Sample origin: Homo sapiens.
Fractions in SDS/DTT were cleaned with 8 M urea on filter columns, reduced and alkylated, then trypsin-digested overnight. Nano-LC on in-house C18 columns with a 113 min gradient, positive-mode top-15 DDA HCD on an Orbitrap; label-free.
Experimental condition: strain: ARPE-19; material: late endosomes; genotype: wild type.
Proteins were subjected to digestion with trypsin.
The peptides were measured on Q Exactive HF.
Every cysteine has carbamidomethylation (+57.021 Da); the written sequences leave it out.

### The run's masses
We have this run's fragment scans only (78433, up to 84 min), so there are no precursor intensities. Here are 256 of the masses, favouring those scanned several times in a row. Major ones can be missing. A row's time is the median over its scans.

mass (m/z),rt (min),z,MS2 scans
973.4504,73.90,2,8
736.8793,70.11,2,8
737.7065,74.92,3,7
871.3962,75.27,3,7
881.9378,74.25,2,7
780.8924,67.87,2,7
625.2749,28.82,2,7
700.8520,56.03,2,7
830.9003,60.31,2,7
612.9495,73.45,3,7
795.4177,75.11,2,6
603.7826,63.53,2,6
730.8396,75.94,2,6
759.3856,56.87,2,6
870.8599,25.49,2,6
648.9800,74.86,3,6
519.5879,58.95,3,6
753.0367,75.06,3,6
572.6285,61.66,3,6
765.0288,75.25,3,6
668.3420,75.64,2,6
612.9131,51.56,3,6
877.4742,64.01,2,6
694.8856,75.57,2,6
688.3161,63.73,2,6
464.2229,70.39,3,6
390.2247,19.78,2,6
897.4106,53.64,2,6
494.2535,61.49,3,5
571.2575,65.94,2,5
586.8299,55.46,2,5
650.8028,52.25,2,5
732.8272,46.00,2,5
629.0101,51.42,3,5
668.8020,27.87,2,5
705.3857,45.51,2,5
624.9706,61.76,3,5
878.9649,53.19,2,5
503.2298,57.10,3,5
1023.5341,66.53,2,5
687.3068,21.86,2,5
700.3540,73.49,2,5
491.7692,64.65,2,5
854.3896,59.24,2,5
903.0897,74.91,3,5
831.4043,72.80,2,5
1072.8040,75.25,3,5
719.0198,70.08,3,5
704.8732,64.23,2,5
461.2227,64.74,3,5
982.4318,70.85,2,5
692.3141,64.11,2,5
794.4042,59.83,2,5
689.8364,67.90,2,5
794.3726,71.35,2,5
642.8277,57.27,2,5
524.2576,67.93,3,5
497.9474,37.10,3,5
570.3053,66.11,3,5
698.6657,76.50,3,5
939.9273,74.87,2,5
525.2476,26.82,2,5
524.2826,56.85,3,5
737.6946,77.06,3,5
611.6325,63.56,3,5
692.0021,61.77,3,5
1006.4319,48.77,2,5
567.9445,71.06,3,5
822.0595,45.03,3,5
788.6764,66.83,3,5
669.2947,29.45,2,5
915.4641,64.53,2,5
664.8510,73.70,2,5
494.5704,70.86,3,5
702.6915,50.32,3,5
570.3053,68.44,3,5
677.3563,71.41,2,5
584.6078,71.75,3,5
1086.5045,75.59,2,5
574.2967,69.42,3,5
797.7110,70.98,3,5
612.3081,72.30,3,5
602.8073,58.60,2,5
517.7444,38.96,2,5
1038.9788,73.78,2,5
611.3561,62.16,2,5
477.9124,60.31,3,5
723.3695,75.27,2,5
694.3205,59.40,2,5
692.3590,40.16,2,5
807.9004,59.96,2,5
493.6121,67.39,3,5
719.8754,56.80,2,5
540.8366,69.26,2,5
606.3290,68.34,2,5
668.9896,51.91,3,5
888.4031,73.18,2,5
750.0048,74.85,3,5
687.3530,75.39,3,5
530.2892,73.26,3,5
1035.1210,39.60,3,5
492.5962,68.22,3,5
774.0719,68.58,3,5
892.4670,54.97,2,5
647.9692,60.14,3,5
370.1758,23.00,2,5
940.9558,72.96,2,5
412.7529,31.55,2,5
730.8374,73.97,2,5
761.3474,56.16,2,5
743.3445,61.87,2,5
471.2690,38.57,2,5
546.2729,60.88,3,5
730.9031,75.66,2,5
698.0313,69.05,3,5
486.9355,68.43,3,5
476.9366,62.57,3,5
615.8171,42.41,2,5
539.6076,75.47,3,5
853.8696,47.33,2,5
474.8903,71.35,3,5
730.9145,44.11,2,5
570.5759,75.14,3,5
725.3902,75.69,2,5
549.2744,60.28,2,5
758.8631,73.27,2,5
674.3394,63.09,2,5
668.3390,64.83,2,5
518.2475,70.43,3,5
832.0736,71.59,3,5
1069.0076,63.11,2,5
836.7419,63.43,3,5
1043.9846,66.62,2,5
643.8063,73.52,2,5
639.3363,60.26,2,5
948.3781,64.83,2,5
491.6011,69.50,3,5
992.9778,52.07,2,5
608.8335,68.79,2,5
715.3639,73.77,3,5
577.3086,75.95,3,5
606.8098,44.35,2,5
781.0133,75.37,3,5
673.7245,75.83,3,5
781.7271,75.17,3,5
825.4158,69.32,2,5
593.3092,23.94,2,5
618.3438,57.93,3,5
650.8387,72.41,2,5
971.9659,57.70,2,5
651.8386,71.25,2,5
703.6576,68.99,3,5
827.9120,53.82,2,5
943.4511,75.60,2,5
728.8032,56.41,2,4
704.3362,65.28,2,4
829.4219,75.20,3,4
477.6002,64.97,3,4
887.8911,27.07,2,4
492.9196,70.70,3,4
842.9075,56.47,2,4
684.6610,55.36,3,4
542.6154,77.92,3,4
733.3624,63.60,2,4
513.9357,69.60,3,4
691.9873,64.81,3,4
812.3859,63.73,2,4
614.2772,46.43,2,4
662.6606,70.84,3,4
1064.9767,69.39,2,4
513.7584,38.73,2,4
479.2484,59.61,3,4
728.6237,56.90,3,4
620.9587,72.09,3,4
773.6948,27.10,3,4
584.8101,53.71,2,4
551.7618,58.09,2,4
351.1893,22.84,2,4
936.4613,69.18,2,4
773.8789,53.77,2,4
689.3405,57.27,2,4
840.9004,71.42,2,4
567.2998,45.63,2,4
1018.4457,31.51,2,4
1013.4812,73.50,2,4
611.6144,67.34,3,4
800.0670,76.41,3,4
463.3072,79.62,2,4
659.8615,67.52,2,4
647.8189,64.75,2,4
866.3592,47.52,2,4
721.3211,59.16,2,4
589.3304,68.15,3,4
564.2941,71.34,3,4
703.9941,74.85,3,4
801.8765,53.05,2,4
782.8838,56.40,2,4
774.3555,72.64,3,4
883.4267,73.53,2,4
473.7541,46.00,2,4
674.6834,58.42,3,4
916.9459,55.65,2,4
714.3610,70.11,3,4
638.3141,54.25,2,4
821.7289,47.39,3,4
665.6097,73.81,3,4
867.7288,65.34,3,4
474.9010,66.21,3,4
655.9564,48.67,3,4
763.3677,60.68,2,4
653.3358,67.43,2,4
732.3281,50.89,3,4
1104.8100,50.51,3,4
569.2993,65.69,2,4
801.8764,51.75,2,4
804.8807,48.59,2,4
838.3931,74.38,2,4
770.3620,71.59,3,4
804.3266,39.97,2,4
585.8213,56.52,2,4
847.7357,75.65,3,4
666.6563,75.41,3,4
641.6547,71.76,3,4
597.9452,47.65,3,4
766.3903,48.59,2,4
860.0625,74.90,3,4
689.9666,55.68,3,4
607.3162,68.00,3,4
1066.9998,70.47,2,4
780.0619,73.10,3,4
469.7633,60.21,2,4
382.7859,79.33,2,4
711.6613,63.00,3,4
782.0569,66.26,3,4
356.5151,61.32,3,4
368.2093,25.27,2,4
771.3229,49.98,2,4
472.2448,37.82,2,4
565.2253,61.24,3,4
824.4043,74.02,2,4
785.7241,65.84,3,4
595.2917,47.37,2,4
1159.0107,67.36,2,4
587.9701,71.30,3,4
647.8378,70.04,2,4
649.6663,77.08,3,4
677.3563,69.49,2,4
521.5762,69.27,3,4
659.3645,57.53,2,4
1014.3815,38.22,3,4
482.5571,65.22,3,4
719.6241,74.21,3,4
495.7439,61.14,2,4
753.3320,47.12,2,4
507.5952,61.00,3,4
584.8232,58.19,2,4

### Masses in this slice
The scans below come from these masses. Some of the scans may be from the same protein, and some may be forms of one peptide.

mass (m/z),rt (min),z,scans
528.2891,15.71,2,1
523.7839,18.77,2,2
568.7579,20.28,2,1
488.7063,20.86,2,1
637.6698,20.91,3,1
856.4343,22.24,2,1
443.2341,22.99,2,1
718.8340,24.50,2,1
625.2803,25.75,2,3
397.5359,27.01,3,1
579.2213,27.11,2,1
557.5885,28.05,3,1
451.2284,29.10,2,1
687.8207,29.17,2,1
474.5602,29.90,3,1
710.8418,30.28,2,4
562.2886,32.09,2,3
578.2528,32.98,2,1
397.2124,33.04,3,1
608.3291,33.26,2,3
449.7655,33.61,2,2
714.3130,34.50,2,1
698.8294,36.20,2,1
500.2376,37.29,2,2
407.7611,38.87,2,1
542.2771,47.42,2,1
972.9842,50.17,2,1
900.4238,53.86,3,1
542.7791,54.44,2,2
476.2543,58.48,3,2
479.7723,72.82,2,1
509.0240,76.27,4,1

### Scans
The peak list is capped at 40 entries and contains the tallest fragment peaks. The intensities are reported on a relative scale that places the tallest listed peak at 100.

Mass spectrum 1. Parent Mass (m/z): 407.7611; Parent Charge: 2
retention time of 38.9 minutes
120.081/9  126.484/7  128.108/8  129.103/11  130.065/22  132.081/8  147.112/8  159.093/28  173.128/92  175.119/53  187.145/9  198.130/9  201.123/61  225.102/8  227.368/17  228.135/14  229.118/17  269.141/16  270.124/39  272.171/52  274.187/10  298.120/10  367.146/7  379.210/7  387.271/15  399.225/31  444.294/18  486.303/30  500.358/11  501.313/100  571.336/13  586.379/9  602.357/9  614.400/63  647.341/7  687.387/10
Shortlist:
* TVNLLVR (confidence 98%)
Protein: MAM domain-containing glycosylphosphatidylinositol anchor protein 1 (MDGA1, Q8NFP4)
Peak assignments:
a2: 173.13
y5: 614.40
b2: 201.12
y1: 175.12
y3: 387.27
y4: 500.36
y2: 274.19

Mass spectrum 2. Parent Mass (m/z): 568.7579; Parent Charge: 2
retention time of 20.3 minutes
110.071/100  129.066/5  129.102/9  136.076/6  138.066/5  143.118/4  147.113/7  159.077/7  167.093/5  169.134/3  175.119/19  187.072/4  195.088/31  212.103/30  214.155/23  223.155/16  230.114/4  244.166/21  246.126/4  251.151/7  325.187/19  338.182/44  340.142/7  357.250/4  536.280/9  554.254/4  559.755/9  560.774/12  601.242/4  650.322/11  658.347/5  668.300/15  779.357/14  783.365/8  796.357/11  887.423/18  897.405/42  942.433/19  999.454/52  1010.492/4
Shortlist:
* HGYENPTYR (confidence 99%)
Protein: Amyloid beta precursor like protein 1 (APLP1, P51693)
Peak assignments:
H immonium: 110.07
y8: 999.45
y2: 338.18
b2: 195.09
internal-NP: 212.10
y1: 175.12
y7: 942.43
y5: 650.32
y4: 536.28
p-H2O++: 559.76
b3-H2O: 340.14
Y immonium: 136.08
a2: 167.09
b5: 601.24

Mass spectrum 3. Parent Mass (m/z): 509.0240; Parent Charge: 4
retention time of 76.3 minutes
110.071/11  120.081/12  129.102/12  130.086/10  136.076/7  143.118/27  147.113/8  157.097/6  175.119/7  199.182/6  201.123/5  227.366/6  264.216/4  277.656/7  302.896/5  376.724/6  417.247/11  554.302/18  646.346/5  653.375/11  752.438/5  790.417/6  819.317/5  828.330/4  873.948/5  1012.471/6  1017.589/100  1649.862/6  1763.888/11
Shortlist:
* VGINTDRPDEALVVHGNVK (confidence 90%)
Protein: Myelin regulatory factor (MYRF, Q9Y2G1)
Peak assignments:
y5: 554.30
a2: 129.10
H immonium: 110.07
y4: 417.25
y16: 1763.89
y6: 653.38
y1-NH3: 130.09
y1: 147.11
y5++: 277.66
b2: 157.10
y15: 1649.86
y7++: 376.72
y16-NH3++: 873.95
y7: 752.44

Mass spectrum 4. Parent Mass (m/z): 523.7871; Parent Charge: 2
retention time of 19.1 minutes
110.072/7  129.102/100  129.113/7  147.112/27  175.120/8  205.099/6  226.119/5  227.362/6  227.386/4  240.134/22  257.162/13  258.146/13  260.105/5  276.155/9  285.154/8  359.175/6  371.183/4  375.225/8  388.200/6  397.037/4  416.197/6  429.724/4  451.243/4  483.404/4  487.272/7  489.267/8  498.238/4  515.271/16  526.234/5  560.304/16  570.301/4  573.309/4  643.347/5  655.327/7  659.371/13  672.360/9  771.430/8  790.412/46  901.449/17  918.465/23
Shortlist:
* KQMVANVEK (confidence 99%)
Protein: Vesicle transport through interaction with t-SNAREs homolog 1A (VTI1A, Q96AJ9)
Peak assignments:
y1-H2O: 129.10
y7: 790.41
y1: 147.11
y8: 918.47
b2-NH3: 240.13
y8-NH3: 901.45
p-NH3++: 515.27
y5: 560.30
b2: 257.16
y6: 659.37
y2-H2O: 258.15
b6: 672.36
y2: 276.16
y4: 489.27
b7: 771.43
y3: 375.23
internal-VAN: 285.15
b4: 487.27
b6-NH3: 655.33
b3: 388.20
internal-MVAN: 416.20
internal-QMV: 359.18
internal-QM: 260.11

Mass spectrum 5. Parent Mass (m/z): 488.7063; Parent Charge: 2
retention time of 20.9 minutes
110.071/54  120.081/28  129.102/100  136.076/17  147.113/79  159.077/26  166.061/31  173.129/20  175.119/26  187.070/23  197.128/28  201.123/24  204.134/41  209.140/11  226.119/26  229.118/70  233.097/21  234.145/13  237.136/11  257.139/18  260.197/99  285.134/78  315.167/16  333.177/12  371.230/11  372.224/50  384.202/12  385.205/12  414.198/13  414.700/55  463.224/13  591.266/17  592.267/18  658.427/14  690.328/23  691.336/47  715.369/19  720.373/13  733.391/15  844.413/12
Shortlist:
* (pyro)-QLNEDCSK (confidence 90%)
Protein: CCN family member 1 (CCN1, O00622)
Peak assignments:
y1-H2O: 129.10
y1: 147.11
a2: 197.13
y2: 234.15

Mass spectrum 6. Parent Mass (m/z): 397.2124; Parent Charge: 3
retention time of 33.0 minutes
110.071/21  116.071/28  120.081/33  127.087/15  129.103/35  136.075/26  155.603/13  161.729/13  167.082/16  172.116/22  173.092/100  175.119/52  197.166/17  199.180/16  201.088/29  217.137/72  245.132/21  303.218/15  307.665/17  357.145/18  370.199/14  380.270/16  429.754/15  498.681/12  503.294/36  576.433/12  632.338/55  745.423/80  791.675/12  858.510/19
Shortlist:
* AEMLLEEAKR (confidence 99%)
Protein: Laminin subunit beta-1 (LAMB1, P07942)
Peak assignments:
a2: 173.09
y6: 745.42
internal-ML-CO: 217.14
y5: 632.34
y1: 175.12
y4: 503.29
b2: 201.09
internal-ML: 245.13
y7: 858.51
y5-H2O++: 307.67
y2: 303.22
y7++: 429.75

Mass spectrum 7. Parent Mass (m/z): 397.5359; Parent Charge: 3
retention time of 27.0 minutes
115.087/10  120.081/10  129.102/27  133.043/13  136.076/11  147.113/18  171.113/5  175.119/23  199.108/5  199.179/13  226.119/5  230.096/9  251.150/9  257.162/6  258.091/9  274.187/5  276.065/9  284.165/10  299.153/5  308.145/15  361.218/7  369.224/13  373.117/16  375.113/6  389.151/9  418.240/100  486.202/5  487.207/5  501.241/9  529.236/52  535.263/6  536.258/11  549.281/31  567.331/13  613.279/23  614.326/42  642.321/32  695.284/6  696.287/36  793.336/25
Shortlist:
* ERENLMGSVR (confidence 99%)
Protein: Golgi SNAP receptor complex member 1 (GOSR1, O95249)
Peak assignments:
y4: 418.24
b4: 529.24
a5: 614.33
b5: 642.32
y5: 549.28
y1: 175.12
a4: 501.24
y3: 361.22
y2-NH3: 257.16
y2: 274.19

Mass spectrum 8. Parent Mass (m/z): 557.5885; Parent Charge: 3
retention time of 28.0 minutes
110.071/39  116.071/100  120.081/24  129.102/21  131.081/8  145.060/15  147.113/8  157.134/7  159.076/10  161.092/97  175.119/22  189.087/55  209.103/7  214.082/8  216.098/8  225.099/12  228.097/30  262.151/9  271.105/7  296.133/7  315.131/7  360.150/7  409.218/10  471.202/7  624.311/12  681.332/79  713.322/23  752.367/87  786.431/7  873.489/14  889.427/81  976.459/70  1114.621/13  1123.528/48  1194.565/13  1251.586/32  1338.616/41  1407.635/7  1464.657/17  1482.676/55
Shortlist:
* STGSSGAFSHAGSQFSR (confidence 99%)
Protein: Myelin regulatory factor (MYRF, Q9Y2G1)
Peak assignments:
a2: 161.09
y7: 752.37
y8: 889.43
y6: 681.33
y9: 976.46
b2: 189.09
y15: 1482.68
y10: 1123.53
y13: 1338.62
H immonium: 110.07
y12: 1251.59
b3-H2O: 228.10
F immonium: 120.08
y14++: 713.32
y1: 175.12
y15-H2O: 1464.66
internal-GS: 145.06
y11: 1194.57
y5: 624.31
internal-SH: 225.10
internal-TG: 159.08
y3: 409.22
y2: 262.15
internal-SQ: 216.10
internal-TG-CO: 131.08
y14-H2O: 1407.64
internal-SHA: 296.13
b4-H2O: 315.13
internal-HA: 209.10

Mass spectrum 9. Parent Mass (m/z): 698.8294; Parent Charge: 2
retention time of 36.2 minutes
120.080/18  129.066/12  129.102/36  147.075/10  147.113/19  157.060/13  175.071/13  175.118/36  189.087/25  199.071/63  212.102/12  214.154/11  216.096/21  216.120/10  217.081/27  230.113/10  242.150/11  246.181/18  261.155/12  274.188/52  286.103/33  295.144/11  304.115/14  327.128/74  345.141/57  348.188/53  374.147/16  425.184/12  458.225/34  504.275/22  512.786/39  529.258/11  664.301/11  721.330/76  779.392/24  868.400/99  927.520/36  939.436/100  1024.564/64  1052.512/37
Shortlist:
* DTQLAFGCGVSNK (confidence 99%)
Protein: Transmembrane protein 104 (TMEM104, Q8NE00)
Peak assignments:
y9: 939.44
y8: 868.40
y7: 721.33
b3-H2O: 327.13
b2-H2O: 199.07
b3: 345.14
y3: 348.19
y10: 1052.51
y1-H2O: 129.10
b4: 458.23
b2: 217.08
a2: 189.09
y5: 504.28
y1: 147.11
F immonium: 120.08
internal-GCGV: 374.15
internal-TQ-H2O: 212.10
y2: 261.16
y6: 664.30
internal-QL-CO: 214.15
internal-QL: 242.15
b5: 529.26
internal-TQ: 230.11

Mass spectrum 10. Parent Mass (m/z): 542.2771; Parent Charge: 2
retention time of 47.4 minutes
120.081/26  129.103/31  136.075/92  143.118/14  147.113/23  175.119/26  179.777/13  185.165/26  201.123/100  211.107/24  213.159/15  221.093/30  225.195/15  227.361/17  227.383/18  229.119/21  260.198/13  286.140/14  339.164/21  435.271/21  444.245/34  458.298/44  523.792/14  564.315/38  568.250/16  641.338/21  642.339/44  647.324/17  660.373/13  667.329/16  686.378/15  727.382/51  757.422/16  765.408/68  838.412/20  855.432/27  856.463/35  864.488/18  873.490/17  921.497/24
Shortlist:
* EVQYEIFR (confidence 99%)
Protein: Teneurin-4 (TENM4, Q6N022)
Peak assignments:
a2: 201.12
Y immonium: 136.08
y5: 727.38
y4: 564.32
y6: 855.43
y1: 175.12
F immonium: 120.08
b2-H2O: 211.11
y3: 435.27
b3-H2O: 339.16
b2: 229.12
y6-NH3: 838.41

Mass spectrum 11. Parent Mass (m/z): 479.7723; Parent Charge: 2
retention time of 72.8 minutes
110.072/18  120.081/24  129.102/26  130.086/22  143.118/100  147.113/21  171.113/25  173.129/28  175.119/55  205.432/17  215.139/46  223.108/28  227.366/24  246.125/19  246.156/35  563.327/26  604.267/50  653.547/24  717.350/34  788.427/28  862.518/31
Shortlist: unidentified

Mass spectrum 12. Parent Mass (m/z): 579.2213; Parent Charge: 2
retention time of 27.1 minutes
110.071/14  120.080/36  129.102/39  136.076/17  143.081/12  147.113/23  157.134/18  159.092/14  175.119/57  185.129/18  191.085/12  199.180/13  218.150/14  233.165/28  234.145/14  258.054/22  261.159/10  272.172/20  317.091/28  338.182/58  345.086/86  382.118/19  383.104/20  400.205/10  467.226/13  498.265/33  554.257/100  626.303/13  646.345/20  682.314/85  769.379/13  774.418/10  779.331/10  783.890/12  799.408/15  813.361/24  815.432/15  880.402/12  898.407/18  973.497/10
Shortlist:
* CN(-nh3)SMQSEYR (confidence 75%)
* anything else (confidence 25%)
Protein: Syntaxin-4 (STX4, Q12846), if the peptide is right
Peak assignments:
y4: 554.26
b3: 345.09
y5: 682.31
y2: 338.18
y1: 175.12
a3: 317.09
y6: 813.36
b2: 258.05
Y immonium: 136.08
y3: 467.23

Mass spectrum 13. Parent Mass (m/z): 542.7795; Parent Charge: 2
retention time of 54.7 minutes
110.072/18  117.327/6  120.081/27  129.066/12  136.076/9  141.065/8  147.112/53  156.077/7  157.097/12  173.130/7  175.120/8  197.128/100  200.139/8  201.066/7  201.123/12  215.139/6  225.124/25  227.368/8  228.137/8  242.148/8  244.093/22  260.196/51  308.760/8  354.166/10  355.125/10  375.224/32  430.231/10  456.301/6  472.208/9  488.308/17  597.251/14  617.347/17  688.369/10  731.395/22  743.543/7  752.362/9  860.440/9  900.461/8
Shortlist:
* (pyro)-QLENELDLK (confidence 99%)
Protein: Golgi SNAP receptor complex member 1 (GOSR1, O95249)
Peak assignments:
a2: 197.13
y1: 147.11
y2: 260.20
y3: 375.22
b2: 225.12
y6: 731.40
internal-EN: 244.09
y4: 488.31
y5: 617.35
b5: 597.25
b3: 354.17
y7: 860.44

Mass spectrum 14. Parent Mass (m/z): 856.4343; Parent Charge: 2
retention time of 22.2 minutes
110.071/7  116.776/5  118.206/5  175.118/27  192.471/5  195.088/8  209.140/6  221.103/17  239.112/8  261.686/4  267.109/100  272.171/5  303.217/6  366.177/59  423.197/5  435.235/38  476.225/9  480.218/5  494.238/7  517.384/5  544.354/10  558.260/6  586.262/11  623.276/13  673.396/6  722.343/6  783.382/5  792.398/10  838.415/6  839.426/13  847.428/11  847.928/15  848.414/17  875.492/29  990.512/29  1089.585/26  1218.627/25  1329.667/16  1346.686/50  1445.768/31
Shortlist:
* EHVQEVDTTEQLKR (confidence 99%)
Protein: Myelin regulatory factor (MYRF, Q9Y2G1)
Peak assignments:
b2: 267.11
b3: 366.18
y11: 1346.69
y7: 875.49
y8: 990.51
y1: 175.12
y9: 1089.59
y10: 1218.63
y11-NH3: 1329.67
p-H2O++ isotope: 847.93
b5: 623.28
p-H2O++: 847.43
y4: 544.35
b4-H2O: 476.23
a2: 239.11
b4: 494.24
H immonium: 110.07
b6: 722.34
y5: 673.40

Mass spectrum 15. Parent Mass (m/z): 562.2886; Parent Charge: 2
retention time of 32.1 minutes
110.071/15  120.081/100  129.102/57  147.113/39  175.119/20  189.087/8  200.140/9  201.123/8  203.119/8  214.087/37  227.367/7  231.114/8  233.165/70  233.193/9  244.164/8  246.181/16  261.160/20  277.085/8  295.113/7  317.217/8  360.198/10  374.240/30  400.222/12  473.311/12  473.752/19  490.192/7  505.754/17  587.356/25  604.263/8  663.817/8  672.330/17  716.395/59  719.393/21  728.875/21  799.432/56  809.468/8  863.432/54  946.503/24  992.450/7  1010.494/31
Shortlist:
* IFM(ox)ENVGAVK (confidence 90%)
Protein: Myelin regulatory factor (MYRF, Q9Y2G1) (or a close relative)
Peak assignments:
F immonium: 120.08
a2: 233.17
y7: 716.40
y1-H2O: 129.10
y8-CH4SO: 799.43
y8: 863.43
y1: 147.11
y9: 1010.49
y4: 374.24
y6: 587.36
y9-CH4SO: 946.50
b2: 261.16
y9-CH4SO++: 473.75
y9++: 505.75
y2: 246.18
y5: 473.31
y3: 317.22
internal-M(ox)E: 277.09
internal-FM(ox): 295.11

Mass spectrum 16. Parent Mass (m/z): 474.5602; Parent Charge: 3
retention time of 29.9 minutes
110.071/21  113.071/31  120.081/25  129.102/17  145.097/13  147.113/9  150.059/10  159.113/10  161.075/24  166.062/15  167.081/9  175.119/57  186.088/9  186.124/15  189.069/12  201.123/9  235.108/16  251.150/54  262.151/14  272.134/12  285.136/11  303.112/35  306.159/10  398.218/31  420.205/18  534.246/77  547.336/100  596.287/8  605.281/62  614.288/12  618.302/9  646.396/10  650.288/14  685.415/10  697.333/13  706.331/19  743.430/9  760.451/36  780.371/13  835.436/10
Shortlist:
* LHFSETTANNMR at M+1 (confidence 99%)
Protein: Myelin regulatory factor (MYRF, Q9Y2G1) (or a close relative)
Peak assignments:
y4: 534.25
y5: 605.28
y1: 175.12
b2: 251.15
b3: 398.22
F immonium: 120.08
H immonium: 110.07
y6: 706.33
y3: 420.21
internal-FS: 235.11
b6-H2O: 697.33
b5: 614.29
internal-HF: 285.14
y2: 306.16
internal-AN: 186.09
b5-H2O: 596.29

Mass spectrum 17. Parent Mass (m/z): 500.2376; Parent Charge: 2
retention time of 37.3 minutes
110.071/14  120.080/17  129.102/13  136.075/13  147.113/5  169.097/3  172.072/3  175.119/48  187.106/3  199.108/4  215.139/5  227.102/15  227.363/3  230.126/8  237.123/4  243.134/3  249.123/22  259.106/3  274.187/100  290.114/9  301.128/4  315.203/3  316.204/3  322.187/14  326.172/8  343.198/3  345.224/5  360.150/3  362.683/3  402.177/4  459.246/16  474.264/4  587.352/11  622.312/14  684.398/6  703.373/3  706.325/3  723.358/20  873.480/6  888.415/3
Shortlist:
* EFTYHFR (confidence 99%)
Protein: Myelin regulatory factor (MYRF, Q9Y2G1)
Peak assignments:
y1: 175.12
a2: 249.12
y5: 723.36
F immonium: 120.08
y3: 459.25
H immonium: 110.07
y2: 322.19
y4: 622.31
Y immonium: 136.08
internal-TYH: 402.18
internal-YH: 301.13
b2-H2O: 259.11
y5-NH3: 706.33

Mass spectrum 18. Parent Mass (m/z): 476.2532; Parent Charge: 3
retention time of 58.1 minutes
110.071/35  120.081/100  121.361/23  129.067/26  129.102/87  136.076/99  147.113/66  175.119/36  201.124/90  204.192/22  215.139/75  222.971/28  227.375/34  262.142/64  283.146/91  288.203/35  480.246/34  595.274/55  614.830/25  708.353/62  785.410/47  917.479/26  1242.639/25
Shortlist: unknown

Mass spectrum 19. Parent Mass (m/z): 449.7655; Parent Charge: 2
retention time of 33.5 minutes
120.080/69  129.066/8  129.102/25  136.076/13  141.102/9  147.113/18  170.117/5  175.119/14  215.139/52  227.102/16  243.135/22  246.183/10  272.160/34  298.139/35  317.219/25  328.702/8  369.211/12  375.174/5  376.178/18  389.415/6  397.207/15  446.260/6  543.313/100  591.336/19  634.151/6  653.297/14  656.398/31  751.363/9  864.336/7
Shortlist:
* EILPEAVK (confidence 99%)
Protein: Myelin regulatory factor (MYRF, Q9Y2G1)
Peak assignments:
y5: 543.31
a2: 215.14
internal-PEA: 298.14
y5++: 272.16
y6: 656.40
y3: 317.22
y1-H2O: 129.10
b2: 243.14
y1: 147.11
internal-PE: 227.10
internal-PEAV: 397.21
y2: 246.18
y6++: 328.70
y4: 446.26

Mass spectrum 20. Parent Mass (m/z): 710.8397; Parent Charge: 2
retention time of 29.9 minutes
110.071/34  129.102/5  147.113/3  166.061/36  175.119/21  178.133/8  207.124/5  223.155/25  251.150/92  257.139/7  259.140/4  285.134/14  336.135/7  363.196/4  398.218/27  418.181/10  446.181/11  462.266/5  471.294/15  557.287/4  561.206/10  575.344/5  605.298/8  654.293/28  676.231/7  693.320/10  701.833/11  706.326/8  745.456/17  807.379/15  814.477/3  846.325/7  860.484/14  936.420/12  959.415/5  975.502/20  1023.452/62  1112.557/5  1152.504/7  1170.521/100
Shortlist:
* LHFSETTANNMR (confidence 90%)
Protein: Myelin regulatory factor (MYRF, Q9Y2G1) (or a close relative)
Peak assignments:
y10: 1170.52
b2: 251.15
y9: 1023.45
H immonium: 110.07
y11++: 654.29
b3: 398.22
a2: 223.16
y1: 175.12
y7: 807.38
internal-HF: 285.13
y8: 936.42
p-H2O++: 701.83
y6: 706.33
internal-HF-CO: 257.14
y10-H2O: 1152.50

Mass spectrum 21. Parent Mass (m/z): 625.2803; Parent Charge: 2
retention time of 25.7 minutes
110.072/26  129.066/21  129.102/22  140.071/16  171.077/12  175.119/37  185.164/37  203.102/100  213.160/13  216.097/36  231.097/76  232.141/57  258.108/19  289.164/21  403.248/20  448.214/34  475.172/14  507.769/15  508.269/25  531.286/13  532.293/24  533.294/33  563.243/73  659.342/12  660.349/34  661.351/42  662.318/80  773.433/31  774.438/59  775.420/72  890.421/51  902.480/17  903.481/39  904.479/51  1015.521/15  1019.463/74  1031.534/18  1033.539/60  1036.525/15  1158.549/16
Shortlist:
* TEEDLVDTDGR (confidence 99%)
Protein: a variant or close relative of Myelin regulatory factor (MYRF, Q9Y2G1)
Peak assignments:
a2: 203.10
y6: 662.32
b2: 231.10
y9: 1019.46
y5: 563.24
y2: 232.14
y8: 890.42
internal-LV-CO: 185.16
y1: 175.12
y4: 448.21
b4: 475.17
internal-LV: 213.16

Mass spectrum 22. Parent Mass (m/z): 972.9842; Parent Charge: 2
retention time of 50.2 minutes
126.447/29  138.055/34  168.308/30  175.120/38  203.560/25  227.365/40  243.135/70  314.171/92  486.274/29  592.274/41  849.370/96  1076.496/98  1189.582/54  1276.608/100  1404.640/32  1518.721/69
Shortlist:
* LEALNQSINIEQSQSDR (confidence 99%)
Protein: Myelin regulatory factor (MYRF, Q9Y2G1)
Peak assignments:
y11: 1276.61
y9: 1076.50
y7: 849.37
b3: 314.17
b2: 243.14
y13: 1518.72
y10: 1189.58
y5: 592.27
y1: 175.12

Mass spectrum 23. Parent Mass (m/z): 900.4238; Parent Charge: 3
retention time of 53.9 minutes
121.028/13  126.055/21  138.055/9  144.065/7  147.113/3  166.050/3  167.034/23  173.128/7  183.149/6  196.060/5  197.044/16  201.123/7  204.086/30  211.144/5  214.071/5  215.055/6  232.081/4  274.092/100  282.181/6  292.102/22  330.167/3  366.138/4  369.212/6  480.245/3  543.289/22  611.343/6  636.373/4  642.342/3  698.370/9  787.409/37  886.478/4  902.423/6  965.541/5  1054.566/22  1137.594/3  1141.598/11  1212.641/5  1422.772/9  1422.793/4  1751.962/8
Shortlist: none found

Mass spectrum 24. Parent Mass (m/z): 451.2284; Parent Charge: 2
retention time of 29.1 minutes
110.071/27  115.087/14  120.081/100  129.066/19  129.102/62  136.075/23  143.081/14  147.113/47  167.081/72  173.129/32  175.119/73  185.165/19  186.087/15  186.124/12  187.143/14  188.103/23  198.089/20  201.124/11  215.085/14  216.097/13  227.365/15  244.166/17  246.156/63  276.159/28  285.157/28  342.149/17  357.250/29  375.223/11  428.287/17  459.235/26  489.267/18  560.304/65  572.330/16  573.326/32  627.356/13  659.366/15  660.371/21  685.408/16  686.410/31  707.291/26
Against scan 4, this peptide measures about 145.12 Da lighter. Recurring here: that scan's y1, y2, y3, y4, y5 and y6. Shifted by that mass: that scan's b4 to 342.15 (b3 here).
Shortlist:
* (pyro)-QMVANVEK (confidence 90%)
Protein: Vesicle transport through interaction with t-SNAREs homolog 1A (VTI1A, Q96AJ9)
Peak assignments:
y5: 560.30
y1-H2O: 129.10
y1: 147.11
y2: 276.16
y4: 489.27
b3: 342.15
y6: 659.37
a2: 215.09
y3: 375.22

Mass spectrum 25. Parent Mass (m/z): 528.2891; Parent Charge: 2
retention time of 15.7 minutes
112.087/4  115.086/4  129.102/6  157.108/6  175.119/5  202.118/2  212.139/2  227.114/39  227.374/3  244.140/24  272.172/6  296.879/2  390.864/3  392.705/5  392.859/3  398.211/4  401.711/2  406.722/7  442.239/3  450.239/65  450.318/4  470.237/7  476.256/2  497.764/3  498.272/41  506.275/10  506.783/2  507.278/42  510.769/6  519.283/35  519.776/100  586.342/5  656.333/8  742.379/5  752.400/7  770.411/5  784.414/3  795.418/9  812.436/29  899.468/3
Shortlist:
* SRPETGRPR (confidence 60%)
* anything else (confidence 40%)
Peak assignments:
p-NH3++: 519.78
b2-NH3: 227.11
p-H2O++: 519.28
y7: 812.44
b2: 244.14
y7-NH3: 795.42
y7++: 406.72
b4: 470.24
y2: 272.17
y1-H2O: 157.11
y1: 175.12
y5: 586.34
b7++: 392.71
y7-NH3++: 398.21
R-NH3 immonium: 112.09
a4: 442.24
b7: 784.41
y8-NH3++: 476.26

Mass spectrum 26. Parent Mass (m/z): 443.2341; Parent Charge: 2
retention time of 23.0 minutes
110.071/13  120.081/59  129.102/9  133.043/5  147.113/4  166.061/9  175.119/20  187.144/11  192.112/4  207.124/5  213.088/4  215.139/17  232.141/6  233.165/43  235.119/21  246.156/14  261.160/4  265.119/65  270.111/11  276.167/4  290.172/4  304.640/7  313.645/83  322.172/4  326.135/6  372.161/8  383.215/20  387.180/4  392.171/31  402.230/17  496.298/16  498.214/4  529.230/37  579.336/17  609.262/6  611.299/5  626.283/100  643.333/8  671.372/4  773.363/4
Shortlist:
* ELM(ox)LHAR (confidence 99%)
Protein: All-trans retinoic acid-induced differentiation factor (ATRAID, Q6UW56)
Peak assignments:
y1: 175.12
y3: 383.22
a2: 215.14
y5-CH4SO: 579.34
y4: 496.30
y2: 246.16
H immonium: 110.07
y5: 643.33
b3-H2O: 372.16
y5++: 322.17
y5-CH4SO++: 290.17

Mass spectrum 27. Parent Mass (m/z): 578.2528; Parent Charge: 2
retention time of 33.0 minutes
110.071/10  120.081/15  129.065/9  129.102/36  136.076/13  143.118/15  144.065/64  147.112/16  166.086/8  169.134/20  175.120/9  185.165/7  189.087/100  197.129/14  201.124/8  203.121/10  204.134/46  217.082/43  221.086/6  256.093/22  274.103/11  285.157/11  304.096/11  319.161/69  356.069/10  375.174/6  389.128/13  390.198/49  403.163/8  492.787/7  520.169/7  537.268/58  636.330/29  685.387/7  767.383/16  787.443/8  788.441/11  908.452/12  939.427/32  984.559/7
Shortlist:
* DTGDMVFAN(deam)GK (confidence 99%)
Protein: Myelin regulatory factor (MYRF, Q9Y2G1)
Peak assignments:
a2: 189.09
y3: 319.16
y5: 537.27
y4: 390.20
y2: 204.13
b2: 217.08
y1-H2O: 129.10
y9: 939.43
y6: 636.33
b3-H2O: 256.09
y1: 147.11
y7: 767.38
F immonium: 120.08
b4: 389.13
internal-GDM: 304.10
b3: 274.10
internal-GDMV: 403.16
b5: 520.17

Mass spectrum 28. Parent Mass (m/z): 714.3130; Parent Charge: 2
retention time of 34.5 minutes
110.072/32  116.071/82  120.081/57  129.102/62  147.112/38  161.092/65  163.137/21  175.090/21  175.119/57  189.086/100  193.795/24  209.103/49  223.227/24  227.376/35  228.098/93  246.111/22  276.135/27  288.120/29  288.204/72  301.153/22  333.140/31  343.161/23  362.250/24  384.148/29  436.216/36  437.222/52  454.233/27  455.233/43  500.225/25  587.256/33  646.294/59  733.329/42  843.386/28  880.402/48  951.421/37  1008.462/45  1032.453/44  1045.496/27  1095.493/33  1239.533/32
Relative to scan 8, this peptide measures about 243.13 Da lighter. Shared peaks include scan 8's b2. Shifted by that mass: that scan's y8 to 646.29 (y6 here), y9 to 733.33 (y7 here), y10 to 880.40 (y8 here), y11 to 951.42 (y9 here), y12 to 1008.46 (y10 here).
Shortlist:
* STGSSGAFSHAGSQF (confidence 99%)
Protein: Myelin regulatory factor (MYRF, Q9Y2G1)
Peak assignments:
b2: 189.09
b3-H2O: 228.10
a2: 161.09
y6: 646.29
F immonium: 120.08
internal-HA: 209.10
y8: 880.40
y10: 1008.46
y7: 733.33
y9: 951.42
y11: 1095.49
y13: 1239.53
H immonium: 110.07
b4: 333.14
y2-H2O: 276.14
b3: 246.11

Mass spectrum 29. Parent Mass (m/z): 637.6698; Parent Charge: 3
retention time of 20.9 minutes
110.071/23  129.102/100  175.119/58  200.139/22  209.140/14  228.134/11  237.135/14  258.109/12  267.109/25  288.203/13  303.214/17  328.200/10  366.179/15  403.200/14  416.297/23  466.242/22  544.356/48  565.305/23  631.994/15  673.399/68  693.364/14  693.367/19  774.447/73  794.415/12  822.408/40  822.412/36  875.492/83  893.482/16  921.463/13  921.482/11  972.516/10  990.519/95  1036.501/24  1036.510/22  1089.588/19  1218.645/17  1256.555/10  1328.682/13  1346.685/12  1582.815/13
Compared with scan 14, the neutral mass is about 199.13 Da heavier. Shared peaks include scan 14's y1, y4, y5, y7, y8, y9, y10 and y11. Shifted by that mass: that scan's b2 to 466.24 (b4 here), b3 to 565.31 (b5 here), b4 to 693.37 (b6 here), b5 to 822.41 (b7 here), b6 to 921.48 (b8 here).
Shortlist:
* AKEHVQEVDTTEQLKR (confidence 98%)
Protein: Myelin regulatory factor (MYRF, Q9Y2G1)
Peak assignments:
y8: 990.52
y7: 875.49
y6: 774.45
y5: 673.40
y1: 175.12
y4: 544.36
b7: 822.41
internal-EH: 267.11
H immonium: 110.07
b5: 565.31
y3: 416.30
b2: 200.14
b9: 1036.51
b4: 466.24
y9: 1089.59
b6: 693.37
y2: 303.21
y10: 1218.65
a8: 893.48
p-NH3+++: 631.99
internal-EHV: 366.18
internal-HV-CO: 209.14
b7-NH3++: 403.20
internal-HV: 237.14
y11-H2O: 1328.68
y13: 1582.82
internal-QE: 258.11
y11: 1346.69
a7: 794.42
internal-VQ: 228.13
b8: 921.48
y8-H2O: 972.52
y5-H2O++: 328.20

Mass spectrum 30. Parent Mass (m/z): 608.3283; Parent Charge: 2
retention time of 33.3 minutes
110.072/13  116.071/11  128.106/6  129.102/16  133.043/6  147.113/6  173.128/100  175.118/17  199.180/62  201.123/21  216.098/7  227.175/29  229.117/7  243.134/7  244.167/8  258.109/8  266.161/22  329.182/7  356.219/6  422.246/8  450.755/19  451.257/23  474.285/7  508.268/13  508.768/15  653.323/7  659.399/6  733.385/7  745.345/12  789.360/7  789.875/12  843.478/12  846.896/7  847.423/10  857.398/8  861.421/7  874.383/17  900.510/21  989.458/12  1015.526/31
Shortlist:
* TVDGPSGKLWR (confidence 99%)
Protein: Glyceraldehyde-3-phosphate dehydrogenase (GAPDH, P04406)
Peak assignments:
a2: 173.13
y9: 1015.53
y8: 900.51
b2: 201.12
y8++: 450.76
y1: 175.12
y9++ isotope: 508.77
y9++: 508.27
y7: 843.48
y7++: 422.25
y3: 474.29
y5: 659.40

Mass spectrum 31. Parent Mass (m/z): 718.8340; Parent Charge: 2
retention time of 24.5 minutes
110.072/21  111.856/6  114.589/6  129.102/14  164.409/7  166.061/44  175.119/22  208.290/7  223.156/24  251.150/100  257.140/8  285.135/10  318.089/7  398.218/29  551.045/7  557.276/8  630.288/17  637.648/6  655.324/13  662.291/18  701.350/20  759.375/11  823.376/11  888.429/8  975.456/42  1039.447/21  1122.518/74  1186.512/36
Compared with scan 20, this peptide measures about 15.99 Da heavier. Shared peaks include that scan's b2, b3 and y1. Moved by the same mass, divided by the ion's charge: that scan's y7 to 823.38, y9 to 1039.45, y10 to 1186.51, y11++ to 662.29.
Shortlist:
* LHFSETTANNM(ox)R (confidence 90%)
Protein: Myelin regulatory factor (MYRF, Q9Y2G1) (or a close relative)
Peak assignments:
b2: 251.15
y10-CH4SO: 1122.52
y9-CH4SO: 975.46
y10: 1186.51
b3: 398.22
a2: 223.16
y1: 175.12
y9: 1039.45
H immonium: 110.07
y11++: 662.29
y11-CH4SO++: 630.29
y7: 823.38
y7-CH4SO: 759.38
internal-HF: 285.14
internal-HF-CO: 257.14
y5-CH4SO: 557.28

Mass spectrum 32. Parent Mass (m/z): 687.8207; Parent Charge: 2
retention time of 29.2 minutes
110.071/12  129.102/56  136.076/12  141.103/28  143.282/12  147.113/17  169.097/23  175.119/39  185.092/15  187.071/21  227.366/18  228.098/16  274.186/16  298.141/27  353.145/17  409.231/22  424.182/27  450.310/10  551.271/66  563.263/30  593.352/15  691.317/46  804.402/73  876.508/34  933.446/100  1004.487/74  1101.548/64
Shortlist:
* EGSPAELQCEVR (confidence 99%)
Protein: MAM domain-containing glycosylphosphatidylinositol anchor protein 1 (MDGA1, Q8NFP4)
Peak assignments:
y7: 933.45
y8: 1004.49
y6: 804.40
y9++: 551.27
y9: 1101.55
y5: 691.32
y1: 175.12
y4: 563.26
internal-PA-CO: 141.10
internal-PAE: 298.14
b5-H2O: 424.18
internal-PA: 169.10
b2: 187.07
b4-H2O: 353.15
y2: 274.19
internal-SP: 185.09

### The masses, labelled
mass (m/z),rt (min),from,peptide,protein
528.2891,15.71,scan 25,SRPETGRPR (uncertain),-
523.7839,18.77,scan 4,KQMVANVEK,VTI1A
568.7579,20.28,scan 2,HGYENPTYR,APLP1
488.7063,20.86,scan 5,(pyro)-QLNEDCSK,CCN1
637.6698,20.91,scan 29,AKEHVQEVDTTEQLKR,MYRF
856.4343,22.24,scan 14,EHVQEVDTTEQLKR,MYRF
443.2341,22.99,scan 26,ELM(ox)LHAR,ATRAID
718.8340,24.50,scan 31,LHFSETTANNM(ox)R,MYRF (or a close relative)
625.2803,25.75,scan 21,TEEDLVDTDGR,a variant or close relative of MYRF
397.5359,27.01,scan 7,ERENLMGSVR,GOSR1
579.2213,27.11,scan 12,CN(-nh3)SMQSEYR (uncertain),"STX4, if the peptide is right"
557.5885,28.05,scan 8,STGSSGAFSHAGSQFSR,MYRF
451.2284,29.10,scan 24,(pyro)-QMVANVEK,VTI1A
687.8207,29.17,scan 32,EGSPAELQCEVR,MDGA1
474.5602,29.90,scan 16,LHFSETTANNMR at M+1,MYRF (or a close relative)
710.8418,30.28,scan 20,LHFSETTANNMR,MYRF (or a close relative)
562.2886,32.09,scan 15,IFM(ox)ENVGAVK,MYRF (or a close relative)
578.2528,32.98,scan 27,DTGDMVFAN(deam)GK,MYRF
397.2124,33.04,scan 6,AEMLLEEAKR,LAMB1
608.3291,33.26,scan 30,TVDGPSGKLWR,GAPDH
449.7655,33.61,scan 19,EILPEAVK,MYRF
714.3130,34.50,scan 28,STGSSGAFSHAGSQF,MYRF
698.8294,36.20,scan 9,DTQLAFGCGVSNK,TMEM104
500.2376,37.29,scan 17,EFTYHFR,MYRF
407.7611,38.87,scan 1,TVNLLVR,MDGA1
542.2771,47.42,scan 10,EVQYEIFR,TENM4
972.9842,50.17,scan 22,LEALNQSINIEQSQSDR,MYRF
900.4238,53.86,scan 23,unknown,-
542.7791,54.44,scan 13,(pyro)-QLENELDLK,GOSR1
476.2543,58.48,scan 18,unknown,-
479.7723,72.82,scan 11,unknown,-
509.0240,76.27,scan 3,VGINTDRPDEALVVHGNVK,MYRF

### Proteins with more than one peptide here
- Scans 1 and 32: 2 peptides of MAM domain-containing glycosylphosphatidylinositol anchor protein 1 (MDGA1, Q8NFP4). These scans cover residues 321-327 and 455-466 of its 955 residues.
- Scans 3, 8, 14, 15, 16, 17, 19, 20, 21, 22, 27, 28, 29 and 31: 12 peptides of Myelin regulatory factor (MYRF, Q9Y2G1) or of its close relatives.
- Scans 4 and 24: 2 peptides of Vesicle transport through interaction with t-SNAREs homolog 1A (VTI1A, Q96AJ9). These scans cover residues 35-43 of its 217 residues.
- Scans 7 and 13: 2 peptides of Golgi SNAP receptor complex member 1 (GOSR1, O95249). These scans cover residues 18-26 and 134-143 of its 250 residues.